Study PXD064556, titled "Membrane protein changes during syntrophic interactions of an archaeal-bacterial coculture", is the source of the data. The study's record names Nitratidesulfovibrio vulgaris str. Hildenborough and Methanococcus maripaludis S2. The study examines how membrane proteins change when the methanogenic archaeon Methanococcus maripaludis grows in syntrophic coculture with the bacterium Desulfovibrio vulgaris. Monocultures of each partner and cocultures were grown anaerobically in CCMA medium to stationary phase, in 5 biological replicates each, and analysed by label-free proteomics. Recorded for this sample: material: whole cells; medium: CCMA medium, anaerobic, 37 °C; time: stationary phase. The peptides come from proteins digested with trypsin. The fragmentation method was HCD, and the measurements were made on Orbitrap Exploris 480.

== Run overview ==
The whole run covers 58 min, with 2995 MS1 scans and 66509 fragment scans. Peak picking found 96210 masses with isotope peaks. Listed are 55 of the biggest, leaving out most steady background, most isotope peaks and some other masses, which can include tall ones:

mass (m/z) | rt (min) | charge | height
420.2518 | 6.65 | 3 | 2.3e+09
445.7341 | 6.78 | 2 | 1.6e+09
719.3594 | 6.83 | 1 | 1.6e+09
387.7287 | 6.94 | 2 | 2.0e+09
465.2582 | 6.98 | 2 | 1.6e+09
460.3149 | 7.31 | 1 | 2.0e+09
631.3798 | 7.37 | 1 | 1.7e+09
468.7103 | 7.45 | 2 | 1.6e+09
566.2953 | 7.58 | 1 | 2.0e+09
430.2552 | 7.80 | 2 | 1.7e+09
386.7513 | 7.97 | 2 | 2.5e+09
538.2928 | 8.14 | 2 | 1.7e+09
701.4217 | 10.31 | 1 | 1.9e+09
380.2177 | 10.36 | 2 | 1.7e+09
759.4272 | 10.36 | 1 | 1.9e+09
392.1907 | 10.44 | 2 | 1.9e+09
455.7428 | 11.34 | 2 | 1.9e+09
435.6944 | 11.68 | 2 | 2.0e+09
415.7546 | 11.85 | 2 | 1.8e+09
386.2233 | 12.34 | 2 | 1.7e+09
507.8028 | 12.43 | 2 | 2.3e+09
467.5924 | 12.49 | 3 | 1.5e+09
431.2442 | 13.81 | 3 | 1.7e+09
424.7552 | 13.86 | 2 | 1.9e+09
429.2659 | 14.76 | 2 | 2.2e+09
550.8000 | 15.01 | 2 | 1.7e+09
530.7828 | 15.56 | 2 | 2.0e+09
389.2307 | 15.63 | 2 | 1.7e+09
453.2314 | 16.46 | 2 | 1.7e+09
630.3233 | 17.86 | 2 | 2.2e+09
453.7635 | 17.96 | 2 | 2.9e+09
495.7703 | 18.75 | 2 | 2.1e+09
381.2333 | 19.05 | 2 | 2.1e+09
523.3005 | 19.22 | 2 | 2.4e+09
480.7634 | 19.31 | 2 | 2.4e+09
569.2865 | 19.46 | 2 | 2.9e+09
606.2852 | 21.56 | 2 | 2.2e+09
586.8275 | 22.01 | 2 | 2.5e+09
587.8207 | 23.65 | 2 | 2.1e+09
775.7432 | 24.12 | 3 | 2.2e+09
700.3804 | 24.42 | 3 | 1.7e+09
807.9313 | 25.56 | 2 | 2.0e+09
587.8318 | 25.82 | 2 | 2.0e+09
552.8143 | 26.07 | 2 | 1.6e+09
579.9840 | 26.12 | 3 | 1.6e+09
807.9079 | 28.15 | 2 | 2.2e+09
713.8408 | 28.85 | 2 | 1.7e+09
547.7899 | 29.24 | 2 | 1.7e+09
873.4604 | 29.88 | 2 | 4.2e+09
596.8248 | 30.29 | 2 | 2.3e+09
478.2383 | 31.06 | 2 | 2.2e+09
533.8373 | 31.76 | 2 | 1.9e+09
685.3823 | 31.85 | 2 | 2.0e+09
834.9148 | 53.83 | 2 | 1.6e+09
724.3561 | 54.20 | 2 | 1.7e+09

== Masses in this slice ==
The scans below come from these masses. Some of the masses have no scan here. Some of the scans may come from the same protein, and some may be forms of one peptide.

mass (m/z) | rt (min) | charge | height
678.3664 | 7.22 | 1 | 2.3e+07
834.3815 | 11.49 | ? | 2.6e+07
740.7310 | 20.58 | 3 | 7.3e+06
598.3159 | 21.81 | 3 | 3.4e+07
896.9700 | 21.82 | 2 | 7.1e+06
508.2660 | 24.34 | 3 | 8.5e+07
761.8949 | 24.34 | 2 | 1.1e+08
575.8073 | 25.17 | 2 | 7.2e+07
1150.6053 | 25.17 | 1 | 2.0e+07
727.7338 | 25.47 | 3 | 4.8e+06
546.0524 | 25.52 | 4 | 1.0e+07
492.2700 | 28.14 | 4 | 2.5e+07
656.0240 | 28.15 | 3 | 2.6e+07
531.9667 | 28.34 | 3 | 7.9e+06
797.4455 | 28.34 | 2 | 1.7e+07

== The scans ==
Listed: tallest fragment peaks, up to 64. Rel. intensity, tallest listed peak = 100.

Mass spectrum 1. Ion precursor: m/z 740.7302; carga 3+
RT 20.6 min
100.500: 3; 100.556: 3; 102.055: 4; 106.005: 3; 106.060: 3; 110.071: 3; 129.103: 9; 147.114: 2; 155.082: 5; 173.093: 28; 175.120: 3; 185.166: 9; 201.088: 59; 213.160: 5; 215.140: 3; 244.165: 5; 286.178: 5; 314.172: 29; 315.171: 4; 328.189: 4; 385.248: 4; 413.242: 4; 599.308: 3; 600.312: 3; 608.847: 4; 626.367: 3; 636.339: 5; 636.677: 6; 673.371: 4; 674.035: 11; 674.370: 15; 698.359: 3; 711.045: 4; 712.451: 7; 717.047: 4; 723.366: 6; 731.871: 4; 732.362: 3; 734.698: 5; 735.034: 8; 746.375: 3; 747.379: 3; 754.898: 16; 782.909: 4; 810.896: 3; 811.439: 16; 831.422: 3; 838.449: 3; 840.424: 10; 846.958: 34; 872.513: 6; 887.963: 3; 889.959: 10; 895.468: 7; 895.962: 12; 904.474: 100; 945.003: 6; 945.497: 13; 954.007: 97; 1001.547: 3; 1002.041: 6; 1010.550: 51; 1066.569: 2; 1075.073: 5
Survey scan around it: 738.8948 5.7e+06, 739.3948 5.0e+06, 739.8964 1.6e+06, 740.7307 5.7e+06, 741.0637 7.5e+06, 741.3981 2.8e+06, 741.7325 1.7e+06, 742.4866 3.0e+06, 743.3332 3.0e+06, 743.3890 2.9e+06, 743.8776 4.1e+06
Explained peaks:
y1	147.114
y7	872.513
y10++	608.847
y11++	673.371
y12++	754.898
y13++	811.439
y14++	846.958
y15++	904.474
y16++	954.007
y16+++	636.339
y17++	1010.550
y17+++	674.035
y18++	1075.073
y18+++	717.047
b2	201.088
b3	314.172
b4	413.242
b6	599.308
b15++	887.963
y1-H2O	129.103
y14-NH3++	838.449
y15-H2O++	895.468
y15-NH3++	895.962
y16-H2O++	945.003
y16-NH3++	945.497
y17-H2O++	1001.547
y17-NH3++	1002.041
y18-NH3++	1066.569
a2	173.093
a3	286.178
a4	385.248
IV-CO internal	185.166
IV internal	213.160
IVD internal	328.189
E immonium	102.055
y16+++ isotope	636.677
y17+++ isotope	674.370
Putative peptide: AEIVDAIYEKTDRNRAEVK
Certainty: 99%

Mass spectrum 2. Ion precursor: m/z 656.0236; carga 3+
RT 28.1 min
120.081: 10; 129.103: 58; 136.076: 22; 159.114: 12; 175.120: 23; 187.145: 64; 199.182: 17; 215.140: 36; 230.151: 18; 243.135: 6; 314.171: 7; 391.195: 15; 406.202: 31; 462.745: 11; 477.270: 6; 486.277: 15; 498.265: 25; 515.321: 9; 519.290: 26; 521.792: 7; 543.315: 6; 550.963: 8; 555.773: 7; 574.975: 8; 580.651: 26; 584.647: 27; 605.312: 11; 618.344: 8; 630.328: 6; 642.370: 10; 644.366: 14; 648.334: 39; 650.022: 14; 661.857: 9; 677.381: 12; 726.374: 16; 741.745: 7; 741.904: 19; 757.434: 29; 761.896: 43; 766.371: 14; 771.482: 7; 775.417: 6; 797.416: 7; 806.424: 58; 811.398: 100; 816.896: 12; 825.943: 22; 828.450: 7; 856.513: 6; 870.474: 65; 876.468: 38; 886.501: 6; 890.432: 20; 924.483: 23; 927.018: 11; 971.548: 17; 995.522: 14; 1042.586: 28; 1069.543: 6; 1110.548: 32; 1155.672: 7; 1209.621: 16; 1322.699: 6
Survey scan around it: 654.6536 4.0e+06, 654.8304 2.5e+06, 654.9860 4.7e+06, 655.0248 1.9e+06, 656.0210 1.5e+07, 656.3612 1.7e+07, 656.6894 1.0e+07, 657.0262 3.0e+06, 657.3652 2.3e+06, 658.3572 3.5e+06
Explained peaks:
y1	175.120
y3	391.195
y4	519.290
y5	648.334
y6	811.398
y6++	406.202
y7	924.483
y7++	462.745
y8	995.522
y8++	498.265
y9	1110.548
y9++	555.773
y10	1209.621
y10++	605.312
y11	1322.699
y11++	661.857
y12++	726.374
y13++	761.896
y14++	825.943
y14+++	550.963
y15++	876.468
y15+++	584.647
b2	215.140
b5	515.321
b6	644.366
b8	856.513
b9	971.548
b9++	486.277
b10	1042.586
b10++	521.792
b11	1155.672
y5-H2O	630.328
b6-NH3++	314.171
b9-H2O++	477.270
a2	187.145
p-H2O+++	650.022
TK internal	230.151
EI internal	243.135
Y immonium	136.076
Putative peptide: TLTKAEIVDAIYEKTDR
Certainty: 99%

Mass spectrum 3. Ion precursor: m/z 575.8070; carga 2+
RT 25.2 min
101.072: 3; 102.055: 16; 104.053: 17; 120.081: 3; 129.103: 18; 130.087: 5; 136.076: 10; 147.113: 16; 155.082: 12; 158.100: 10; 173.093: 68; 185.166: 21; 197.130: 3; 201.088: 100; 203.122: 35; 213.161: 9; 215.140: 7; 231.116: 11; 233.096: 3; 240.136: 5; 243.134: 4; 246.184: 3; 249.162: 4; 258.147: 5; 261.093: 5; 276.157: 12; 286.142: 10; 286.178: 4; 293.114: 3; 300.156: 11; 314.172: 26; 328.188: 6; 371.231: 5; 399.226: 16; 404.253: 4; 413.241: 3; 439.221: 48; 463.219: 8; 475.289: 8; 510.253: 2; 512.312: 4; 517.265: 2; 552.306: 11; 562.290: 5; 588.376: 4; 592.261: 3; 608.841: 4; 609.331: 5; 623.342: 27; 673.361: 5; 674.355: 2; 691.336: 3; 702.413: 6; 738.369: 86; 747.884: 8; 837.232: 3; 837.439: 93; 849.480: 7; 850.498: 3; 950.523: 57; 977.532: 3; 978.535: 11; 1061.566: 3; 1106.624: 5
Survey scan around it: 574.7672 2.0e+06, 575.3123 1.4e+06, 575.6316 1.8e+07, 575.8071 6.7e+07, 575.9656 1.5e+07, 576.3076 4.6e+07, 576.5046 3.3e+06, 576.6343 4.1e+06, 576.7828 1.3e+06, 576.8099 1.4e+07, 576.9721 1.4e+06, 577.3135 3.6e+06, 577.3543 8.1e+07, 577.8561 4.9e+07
Compared with scan 1, the neutral mass is about 1069.57 Da lighter. Shared peaks include scan 1's b2, b3, b4 and y1.
Explained peaks:
y1	147.113
y2	276.157
y3	439.221
y4	552.306
y5	623.342
y6	738.369
y7	837.439
y8	950.523
b2	201.088
b3	314.172
b4	413.241
y1-H2O	129.103
y1-NH3	130.087
y2-H2O	258.147
b5-H2O	510.253
a2	173.093
a3	286.178
IV-CO internal	185.166
IV internal	213.161
EI-CO internal	215.140
EI internal	243.134
VDA internal	286.142
YE internal	293.114
DAI internal	300.156
IVD internal	328.188
IVDA internal	399.226
DAIY internal	463.219
E immonium	102.055
Y immonium	136.076
Putative peptide: AEIVDAIYEK
Certainty: 99%
Probable second peptide in the scan: MVMEQKEFNIAGTVK, charge 3, m/z 575.63; its peaks: b2 231.116, y2 246.184, y4 404.253, y5 475.289, y6 588.376, y7 702.413, y8 849.480, y9 978.535, y10 1106.624

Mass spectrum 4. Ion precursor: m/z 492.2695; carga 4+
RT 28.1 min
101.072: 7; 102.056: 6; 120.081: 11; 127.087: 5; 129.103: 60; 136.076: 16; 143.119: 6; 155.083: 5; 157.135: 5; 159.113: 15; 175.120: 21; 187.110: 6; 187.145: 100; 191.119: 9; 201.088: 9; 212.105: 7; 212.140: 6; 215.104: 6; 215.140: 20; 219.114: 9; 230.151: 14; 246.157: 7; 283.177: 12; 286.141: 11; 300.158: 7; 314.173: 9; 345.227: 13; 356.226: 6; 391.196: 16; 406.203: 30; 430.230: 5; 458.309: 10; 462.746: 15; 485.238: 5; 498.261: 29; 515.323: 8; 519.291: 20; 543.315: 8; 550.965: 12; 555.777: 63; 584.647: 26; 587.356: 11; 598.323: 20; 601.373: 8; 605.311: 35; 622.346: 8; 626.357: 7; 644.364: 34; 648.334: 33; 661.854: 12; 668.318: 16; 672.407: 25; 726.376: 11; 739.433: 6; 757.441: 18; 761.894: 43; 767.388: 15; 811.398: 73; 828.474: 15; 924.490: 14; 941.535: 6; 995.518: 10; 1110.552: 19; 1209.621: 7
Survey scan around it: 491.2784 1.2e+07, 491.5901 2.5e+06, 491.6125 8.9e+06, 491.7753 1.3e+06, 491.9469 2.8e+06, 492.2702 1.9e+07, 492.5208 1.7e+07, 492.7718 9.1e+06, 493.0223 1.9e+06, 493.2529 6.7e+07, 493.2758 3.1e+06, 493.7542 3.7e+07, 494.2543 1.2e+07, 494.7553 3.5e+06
Same neutral mass as scan 2, at another charge and at about the same time. Recurring here: scan 2's y9++, y10, y10++, y11++, y12++, y13++, y14+++ and y15+++.
Explained peaks:
y1	175.120
y3	391.196
y4	519.291
y5	648.334
y6	811.398
y6++	406.203
y7	924.490
y7++	462.746
y8	995.518
y8++	498.261
y9	1110.552
y9++	555.777
y10	1209.621
y10++	605.311
y11++	661.854
y12++	726.376
y13++	761.894
y14+++	550.965
y15+++	584.647
y16+++	622.346
b2	215.140
b5	515.323
b6	644.364
b6-H2O	626.357
b6-NH3++	314.173
b7-H2O	739.433
a2	187.145
VD-CO internal	187.110
AE internal	201.088
TK-H2O internal	212.140
VD internal	215.104
TK internal	230.151
VDA internal	286.141
DAI internal	300.158
TKAE internal	430.230
E immonium	102.056
Y immonium	136.076
Putative peptide: TLTKAEIVDAIYEKTDR
Certainty: 99%

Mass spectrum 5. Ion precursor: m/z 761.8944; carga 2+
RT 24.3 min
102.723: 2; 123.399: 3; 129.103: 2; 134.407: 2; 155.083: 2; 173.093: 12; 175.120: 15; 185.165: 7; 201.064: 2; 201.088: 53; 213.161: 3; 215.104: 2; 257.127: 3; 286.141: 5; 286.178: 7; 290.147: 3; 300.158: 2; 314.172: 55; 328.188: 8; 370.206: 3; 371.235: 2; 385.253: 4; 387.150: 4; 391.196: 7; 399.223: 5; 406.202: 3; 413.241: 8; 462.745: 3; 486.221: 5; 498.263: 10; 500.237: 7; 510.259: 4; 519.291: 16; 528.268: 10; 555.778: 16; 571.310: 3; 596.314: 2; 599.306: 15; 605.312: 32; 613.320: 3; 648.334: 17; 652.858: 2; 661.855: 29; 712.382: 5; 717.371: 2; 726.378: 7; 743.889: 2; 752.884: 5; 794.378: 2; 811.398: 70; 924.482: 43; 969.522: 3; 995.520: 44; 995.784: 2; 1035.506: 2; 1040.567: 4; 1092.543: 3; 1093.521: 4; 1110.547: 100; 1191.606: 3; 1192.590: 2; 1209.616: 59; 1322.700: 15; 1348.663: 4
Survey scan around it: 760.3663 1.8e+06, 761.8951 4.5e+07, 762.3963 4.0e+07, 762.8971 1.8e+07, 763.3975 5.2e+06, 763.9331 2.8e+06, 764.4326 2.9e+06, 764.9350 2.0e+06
Against scan 3, this peptide measures about 372.17 Da heavier. Recurring here: that scan's b2, b3 and b4. Shifted by that mass: that scan's y1 to 519.291 (y4 here), y2 to 648.334 (y5 here), y3 to 811.398 (y6 here), y4 to 924.482 (y7 here), y5 to 995.520 (y8 here).
Explained peaks:
y1	175.120
y2	290.147
y3	391.196
y4	519.291
y5	648.334
y6	811.398
y6++	406.202
y7	924.482
y7++	462.745
y8	995.520
y8++	498.263
y9	1110.547
y9++	555.778
y10	1209.616
y10++	605.312
y11	1322.700
y11++	661.855
y12++	726.378
b2	201.088
b3	314.172
b4	413.241
b5	528.268
b6	599.306
b12	1348.663
y6-NH3	794.378
y9-H2O	1092.543
y9-NH3	1093.521
y10-H2O	1191.606
y10-NH3	1192.590
y12-H2O++	717.371
b5-H2O	510.259
a2	173.093
a3	286.178
a6	571.310
p-H2O++	752.884
IV-CO internal	185.165
IV internal	213.161
VD internal	215.104
VDA internal	286.141
DAI internal	300.158
IVD internal	328.188
IVDA internal	399.223
Putative peptide: AEIVDAIYEKTDR
Certainty: 99%

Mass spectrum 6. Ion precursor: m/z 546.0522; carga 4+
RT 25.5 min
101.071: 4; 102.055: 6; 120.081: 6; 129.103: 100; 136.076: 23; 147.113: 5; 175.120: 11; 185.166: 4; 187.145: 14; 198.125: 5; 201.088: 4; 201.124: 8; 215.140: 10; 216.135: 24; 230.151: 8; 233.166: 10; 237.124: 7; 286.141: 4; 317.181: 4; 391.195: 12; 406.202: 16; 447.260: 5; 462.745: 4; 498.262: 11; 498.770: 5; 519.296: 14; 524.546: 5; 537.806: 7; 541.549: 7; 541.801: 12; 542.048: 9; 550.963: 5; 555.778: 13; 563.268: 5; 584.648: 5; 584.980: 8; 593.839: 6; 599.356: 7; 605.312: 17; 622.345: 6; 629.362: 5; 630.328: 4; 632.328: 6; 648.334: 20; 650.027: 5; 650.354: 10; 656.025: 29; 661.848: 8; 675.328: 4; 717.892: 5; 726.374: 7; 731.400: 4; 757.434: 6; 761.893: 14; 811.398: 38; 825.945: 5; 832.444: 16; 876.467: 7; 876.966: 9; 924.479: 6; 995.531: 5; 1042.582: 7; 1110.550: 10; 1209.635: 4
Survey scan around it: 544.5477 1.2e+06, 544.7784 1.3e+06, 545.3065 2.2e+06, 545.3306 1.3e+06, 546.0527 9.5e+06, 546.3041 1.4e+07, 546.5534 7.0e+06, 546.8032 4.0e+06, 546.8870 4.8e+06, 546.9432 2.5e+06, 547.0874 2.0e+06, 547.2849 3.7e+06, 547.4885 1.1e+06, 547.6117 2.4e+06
Against scan 2, the neutral mass is about 215.13 Da heavier. The peaks in common include that scan's y10++, y11++, y12++, y13++, y14++, y14+++, y15++ and y15+++. Shifted by that mass, divided by the ion's charge: scan 2's b9++ to 593.839 (b11++ here), b10++ to 629.362 (b12++ here).
Explained peaks:
y1	175.120
y3	391.195
y4	519.296
y5	648.334
y6	811.398
y6++	406.202
y7	924.479
y7++	462.745
y8	995.531
y8++	498.262
y9	1110.550
y9++	555.778
y10++	605.312
y11++	661.848
y12++	726.374
y13++	761.893
y14++	825.945
y14+++	550.963
y15++	876.467
y15+++	584.648
y16+++	622.345
y17+++	656.025
b2	216.135
b3	317.181
b11++	593.839
b12++	629.362
y5-H2O	630.328
b2-H2O	198.125
p-H2O++++	541.549
p-NH3++++	541.801
TL-CO internal	187.145
AE internal	201.088
TL internal	215.140
KT internal	230.151
VDA internal	286.141
E immonium	102.055
Y immonium	136.076
p-NH3++++ isotope	542.048
y15+++ isotope	584.980
y15++ isotope	876.966
Putative peptide: SKTLTKAEIVDAIYEKTDR
Certainty: 99%

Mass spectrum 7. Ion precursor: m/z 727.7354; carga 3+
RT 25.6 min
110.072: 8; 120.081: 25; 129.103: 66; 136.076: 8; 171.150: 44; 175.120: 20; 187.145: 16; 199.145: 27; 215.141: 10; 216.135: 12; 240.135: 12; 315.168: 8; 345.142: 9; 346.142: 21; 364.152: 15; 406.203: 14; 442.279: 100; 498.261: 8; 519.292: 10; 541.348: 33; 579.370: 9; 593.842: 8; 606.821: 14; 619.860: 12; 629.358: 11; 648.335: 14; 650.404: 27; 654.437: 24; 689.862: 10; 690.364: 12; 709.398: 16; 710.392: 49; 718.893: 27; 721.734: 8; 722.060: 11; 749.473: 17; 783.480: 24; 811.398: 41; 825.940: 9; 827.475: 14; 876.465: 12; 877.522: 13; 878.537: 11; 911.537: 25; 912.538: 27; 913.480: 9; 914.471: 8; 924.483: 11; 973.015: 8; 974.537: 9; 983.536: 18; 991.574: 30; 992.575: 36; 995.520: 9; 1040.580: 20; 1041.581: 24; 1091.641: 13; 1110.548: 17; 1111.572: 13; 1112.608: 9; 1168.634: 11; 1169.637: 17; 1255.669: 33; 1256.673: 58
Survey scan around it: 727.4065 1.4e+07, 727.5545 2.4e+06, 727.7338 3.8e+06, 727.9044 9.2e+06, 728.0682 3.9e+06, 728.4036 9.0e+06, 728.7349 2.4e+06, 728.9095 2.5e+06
The same neutral mass as scan 6, in a different charge state and at about the same time. Recurring here: scan 6's y6, y6++, y7, y8, y8++, y9, y14++ and y15++.
Explained peaks:
y1	175.120
y4	519.292
y5	648.335
y6	811.398
y6++	406.203
y7	924.483
y8	995.520
y8++	498.261
y9	1110.548
y14++	825.940
y15++	876.465
y17++	983.536
b2	216.135
b11++	593.842
b12++	629.358
b11-NH3	1169.637
p-H2O+++	721.734
p-NH3+++	722.060
Y immonium	136.076
Putative peptide: SKTLTKAEIVDAIYEKTDR
Certainty: 99%
Probable second peptide in the scan: VVSGAEQEIVPGIR, charge 2, m/z 727.41; its peaks: b2 199.145, y4 442.279, y5 541.348, y6 654.437, y7 783.480, y8 911.537, y9 1040.580, y11 1168.634, y12 1255.669

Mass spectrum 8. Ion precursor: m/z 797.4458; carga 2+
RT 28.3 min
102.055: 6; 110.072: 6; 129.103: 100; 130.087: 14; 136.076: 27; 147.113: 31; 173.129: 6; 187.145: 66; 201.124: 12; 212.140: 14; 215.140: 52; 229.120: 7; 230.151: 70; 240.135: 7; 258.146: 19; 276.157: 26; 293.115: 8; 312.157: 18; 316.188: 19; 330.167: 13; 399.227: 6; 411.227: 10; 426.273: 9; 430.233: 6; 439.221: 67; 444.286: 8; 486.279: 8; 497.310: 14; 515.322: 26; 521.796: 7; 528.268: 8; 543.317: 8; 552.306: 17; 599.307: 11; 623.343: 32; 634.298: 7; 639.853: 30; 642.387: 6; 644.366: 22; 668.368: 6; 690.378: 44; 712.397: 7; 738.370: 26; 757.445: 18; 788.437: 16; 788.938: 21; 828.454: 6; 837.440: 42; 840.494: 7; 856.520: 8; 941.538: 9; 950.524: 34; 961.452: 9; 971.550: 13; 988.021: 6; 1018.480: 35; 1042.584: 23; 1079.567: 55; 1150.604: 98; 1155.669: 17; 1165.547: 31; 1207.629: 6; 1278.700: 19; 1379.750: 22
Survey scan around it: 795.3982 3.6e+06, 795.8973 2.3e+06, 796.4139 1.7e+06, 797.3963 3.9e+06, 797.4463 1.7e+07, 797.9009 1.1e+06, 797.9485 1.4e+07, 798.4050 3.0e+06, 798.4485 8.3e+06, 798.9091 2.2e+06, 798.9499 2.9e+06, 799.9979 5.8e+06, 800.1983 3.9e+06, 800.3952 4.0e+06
Against scan 4, this peptide measures about 372.17 Da lighter. The peaks in common include that scan's b2, b5 and b6. Shifted by that mass: scan 4's y5 to 276.157 (y2 here), y6 to 439.221 (y3 here), y7 to 552.306 (y4 here), y8 to 623.343 (y5 here), y9 to 738.370 (y6 here).
Explained peaks:
y1	147.113
y2	276.157
y3	439.221
y4	552.306
y5	623.343
y6	738.370
y7	837.440
y8	950.524
y9	1079.567
y10	1150.604
y11	1278.700
y11++	639.853
y12	1379.750
y12++	690.378
b2	215.140
b3	316.188
b4	444.286
b5	515.322
b6	644.366
b7	757.445
b8	856.520
b9	971.550
b9++	486.279
b10	1042.584
b10++	521.796
b11	1155.669
y1-H2O	129.103
y1-NH3	130.087
y2-H2O	258.146
b4-H2O	426.273
b5-H2O	497.310
a2	187.145
p-H2O++	788.437
p-NH3++	788.938
TK-H2O internal	212.140
TK internal	230.151
YE internal	293.115
IVDA internal	399.227
TKAE internal	430.233
E immonium	102.055
Y immonium	136.076
Putative peptide: TLTKAEIVDAIYEK
Certainty: 99%

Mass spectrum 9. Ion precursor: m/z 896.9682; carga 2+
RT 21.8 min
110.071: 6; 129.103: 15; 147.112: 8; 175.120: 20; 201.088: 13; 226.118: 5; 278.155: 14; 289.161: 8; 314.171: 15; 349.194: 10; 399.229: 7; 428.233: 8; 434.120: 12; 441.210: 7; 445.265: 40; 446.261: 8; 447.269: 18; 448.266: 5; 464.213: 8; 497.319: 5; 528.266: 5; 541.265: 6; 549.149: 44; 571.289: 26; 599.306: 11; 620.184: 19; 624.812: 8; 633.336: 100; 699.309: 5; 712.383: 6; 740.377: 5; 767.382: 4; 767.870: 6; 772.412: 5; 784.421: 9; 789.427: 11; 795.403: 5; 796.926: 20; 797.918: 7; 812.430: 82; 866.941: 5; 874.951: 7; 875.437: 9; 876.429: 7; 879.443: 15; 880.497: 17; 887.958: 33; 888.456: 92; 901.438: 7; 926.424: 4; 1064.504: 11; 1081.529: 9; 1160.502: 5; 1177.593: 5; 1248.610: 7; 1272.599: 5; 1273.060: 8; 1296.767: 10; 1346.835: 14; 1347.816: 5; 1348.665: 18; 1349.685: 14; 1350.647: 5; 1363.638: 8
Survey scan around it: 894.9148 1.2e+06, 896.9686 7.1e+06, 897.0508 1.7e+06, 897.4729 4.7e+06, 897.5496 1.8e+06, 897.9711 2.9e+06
Compared with scan 5, the neutral mass is about 270.15 Da heavier. Recurring here: scan 5's b2, b3, b5, b6, b12 and y1. Moved by the same mass, divided by the ion's charge: scan 5's y4 to 789.427 (y6 here), y6 to 1081.529 (y8 here), y6++ to 541.265 (y8++ here), y8++ to 633.336 (y10++ here), y10++ to 740.377 (y12++ here).
Explained peaks:
y1	175.120
y2	289.161
y3	445.265
y6	789.427
y8	1081.529
y8++	541.265
y10++	633.336
y12++	740.377
y13++	796.926
b2	201.088
b3	314.171
b5	528.266
b6	599.306
b7	712.383
b8	875.437
b12	1348.665
y3-NH3	428.233
y6-NH3	772.412
y7-NH3	901.438
y8-NH3	1064.504
y9-NH3	1177.593
y10-NH3	1248.610
y10-NH3++	624.812
y11-NH3	1363.638
p-H2O++	887.958
p-NH3++	888.456
Putative peptide: AEIVDAIYEKTDRNR
Certainty: 99%

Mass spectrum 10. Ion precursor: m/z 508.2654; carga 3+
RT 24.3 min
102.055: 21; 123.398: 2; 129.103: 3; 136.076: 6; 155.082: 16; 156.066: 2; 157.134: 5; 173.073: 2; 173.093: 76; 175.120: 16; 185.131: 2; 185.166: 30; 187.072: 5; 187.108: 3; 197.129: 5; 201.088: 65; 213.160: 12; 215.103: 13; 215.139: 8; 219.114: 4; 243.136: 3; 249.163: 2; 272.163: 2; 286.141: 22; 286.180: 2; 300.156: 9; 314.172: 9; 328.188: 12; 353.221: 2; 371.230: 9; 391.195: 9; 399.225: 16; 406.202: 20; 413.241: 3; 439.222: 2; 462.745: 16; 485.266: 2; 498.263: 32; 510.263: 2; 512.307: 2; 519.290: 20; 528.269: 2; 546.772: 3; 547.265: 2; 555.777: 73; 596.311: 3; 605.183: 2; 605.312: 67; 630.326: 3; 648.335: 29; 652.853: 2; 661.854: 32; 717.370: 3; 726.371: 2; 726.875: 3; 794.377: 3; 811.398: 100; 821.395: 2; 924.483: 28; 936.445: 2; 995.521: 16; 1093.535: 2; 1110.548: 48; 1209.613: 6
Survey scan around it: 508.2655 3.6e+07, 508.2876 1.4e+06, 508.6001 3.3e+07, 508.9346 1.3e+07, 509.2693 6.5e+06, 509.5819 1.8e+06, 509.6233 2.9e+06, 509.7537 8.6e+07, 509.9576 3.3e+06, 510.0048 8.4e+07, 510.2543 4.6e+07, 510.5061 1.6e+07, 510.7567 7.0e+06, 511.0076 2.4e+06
The same neutral mass as scan 5, in a different charge state and at about the same time. Shared peaks include scan 5's y8, y8++, y9, y9++, y10, y10++, y11++ and y12++.
Explained peaks:
y1	175.120
y3	391.195
y4	519.290
y5	648.335
y6	811.398
y6++	406.202
y7	924.483
y7++	462.745
y8	995.521
y8++	498.263
y9	1110.548
y9++	555.777
y10	1209.613
y10++	605.312
y11++	661.854
y12++	726.371
b2	201.088
b3	314.172
b4	413.241
b5	528.269
y5-H2O	630.326
y6-NH3	794.377
y9-H2O++	546.772
y9-NH3++	547.265
y10-H2O++	596.311
y11-H2O++	652.853
y12-H2O++	717.370
b5-H2O	510.263
a2	173.093
a3	286.180
IV-CO internal	185.166
DA internal	187.072
VD-CO internal	187.108
IV internal	213.160
VD internal	215.103
EI-CO internal	215.139
EI internal	243.136
VDA internal	286.141
DAI internal	300.156
IVD internal	328.188
IVDA internal	399.225
E immonium	102.055
Y immonium	136.076
y12++ isotope	726.875
Putative peptide: AEIVDAIYEKTDR
Certainty: 99%

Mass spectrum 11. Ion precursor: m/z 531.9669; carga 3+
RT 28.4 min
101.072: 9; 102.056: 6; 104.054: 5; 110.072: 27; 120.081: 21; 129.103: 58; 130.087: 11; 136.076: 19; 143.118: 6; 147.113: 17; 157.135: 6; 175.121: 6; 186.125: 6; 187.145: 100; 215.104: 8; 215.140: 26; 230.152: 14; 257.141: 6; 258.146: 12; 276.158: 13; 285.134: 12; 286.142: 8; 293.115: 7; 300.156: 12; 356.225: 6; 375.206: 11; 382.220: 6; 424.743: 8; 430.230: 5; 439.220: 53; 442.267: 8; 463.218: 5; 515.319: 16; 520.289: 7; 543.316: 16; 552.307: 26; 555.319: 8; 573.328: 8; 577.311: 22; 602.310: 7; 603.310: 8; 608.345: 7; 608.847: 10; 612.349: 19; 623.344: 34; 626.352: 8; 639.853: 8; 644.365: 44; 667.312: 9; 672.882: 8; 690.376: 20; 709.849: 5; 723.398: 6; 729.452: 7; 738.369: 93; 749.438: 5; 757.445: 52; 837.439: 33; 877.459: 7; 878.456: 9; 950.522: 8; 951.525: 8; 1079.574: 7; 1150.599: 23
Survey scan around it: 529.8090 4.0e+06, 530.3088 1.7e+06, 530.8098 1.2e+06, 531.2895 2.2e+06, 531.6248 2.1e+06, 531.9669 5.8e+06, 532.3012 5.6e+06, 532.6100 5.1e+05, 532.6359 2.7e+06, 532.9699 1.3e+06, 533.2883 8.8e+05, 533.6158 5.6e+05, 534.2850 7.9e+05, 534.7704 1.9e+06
Same neutral mass as scan 8, in a different charge state and at about the same time. The peaks in common include scan 8's y5, y6, y7, y8, y9, y10, y11++ and y12++.
Explained peaks:
y1	147.113
y2	276.158
y3	439.220
y4	552.307
y5	623.344
y6	738.369
y7	837.439
y8	950.522
y9	1079.574
y10	1150.599
y11++	639.853
y12++	690.376
b2	215.140
b5	515.319
b6	644.365
b7	757.445
y1-H2O	129.103
y1-NH3	130.087
y2-H2O	258.146
b6-H2O	626.352
a2	187.145
a7	729.452
VD internal	215.104
TK internal	230.152
VDA internal	286.142
YE internal	293.115
DAI internal	300.156
TKAE internal	430.230
KAEI internal	442.267
DAIY internal	463.218
E immonium	102.056
Y immonium	136.076
y8 isotope	951.525
Putative peptide: TLTKAEIVDAIYEK
Certainty: 99%

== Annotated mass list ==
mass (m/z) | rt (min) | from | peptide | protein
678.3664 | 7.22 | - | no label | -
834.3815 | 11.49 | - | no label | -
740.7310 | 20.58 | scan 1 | AEIVDAIYEKTDRNRAEVK | hup-1
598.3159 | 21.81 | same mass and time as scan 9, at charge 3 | AEIVDAIYEKTDRNR | hup-1
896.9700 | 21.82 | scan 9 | AEIVDAIYEKTDRNR | hup-1
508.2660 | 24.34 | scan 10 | AEIVDAIYEKTDR | hup-1
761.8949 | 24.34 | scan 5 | AEIVDAIYEKTDR | hup-1
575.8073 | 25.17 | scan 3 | AEIVDAIYEK | hup-1
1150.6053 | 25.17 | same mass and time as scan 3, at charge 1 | AEIVDAIYEK | hup-1
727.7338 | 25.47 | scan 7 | SKTLTKAEIVDAIYEKTDR | hup-1
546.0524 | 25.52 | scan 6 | SKTLTKAEIVDAIYEKTDR | hup-1
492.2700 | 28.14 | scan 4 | TLTKAEIVDAIYEKTDR | hup-1
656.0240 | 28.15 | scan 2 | TLTKAEIVDAIYEKTDR | hup-1
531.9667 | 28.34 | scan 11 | TLTKAEIVDAIYEK | hup-1
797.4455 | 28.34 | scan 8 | TLTKAEIVDAIYEK | hup-1

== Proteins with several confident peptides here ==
- Scans 1, 2, 3, 4, 5, 6, 7, 8, 9, 10 and 11: 7 peptides of Integration host factor subunit alpha (hup-1, Q72F19, Nitratidesulfovibrio vulgaris). These scans cover residues 2-26 of its 95 residues.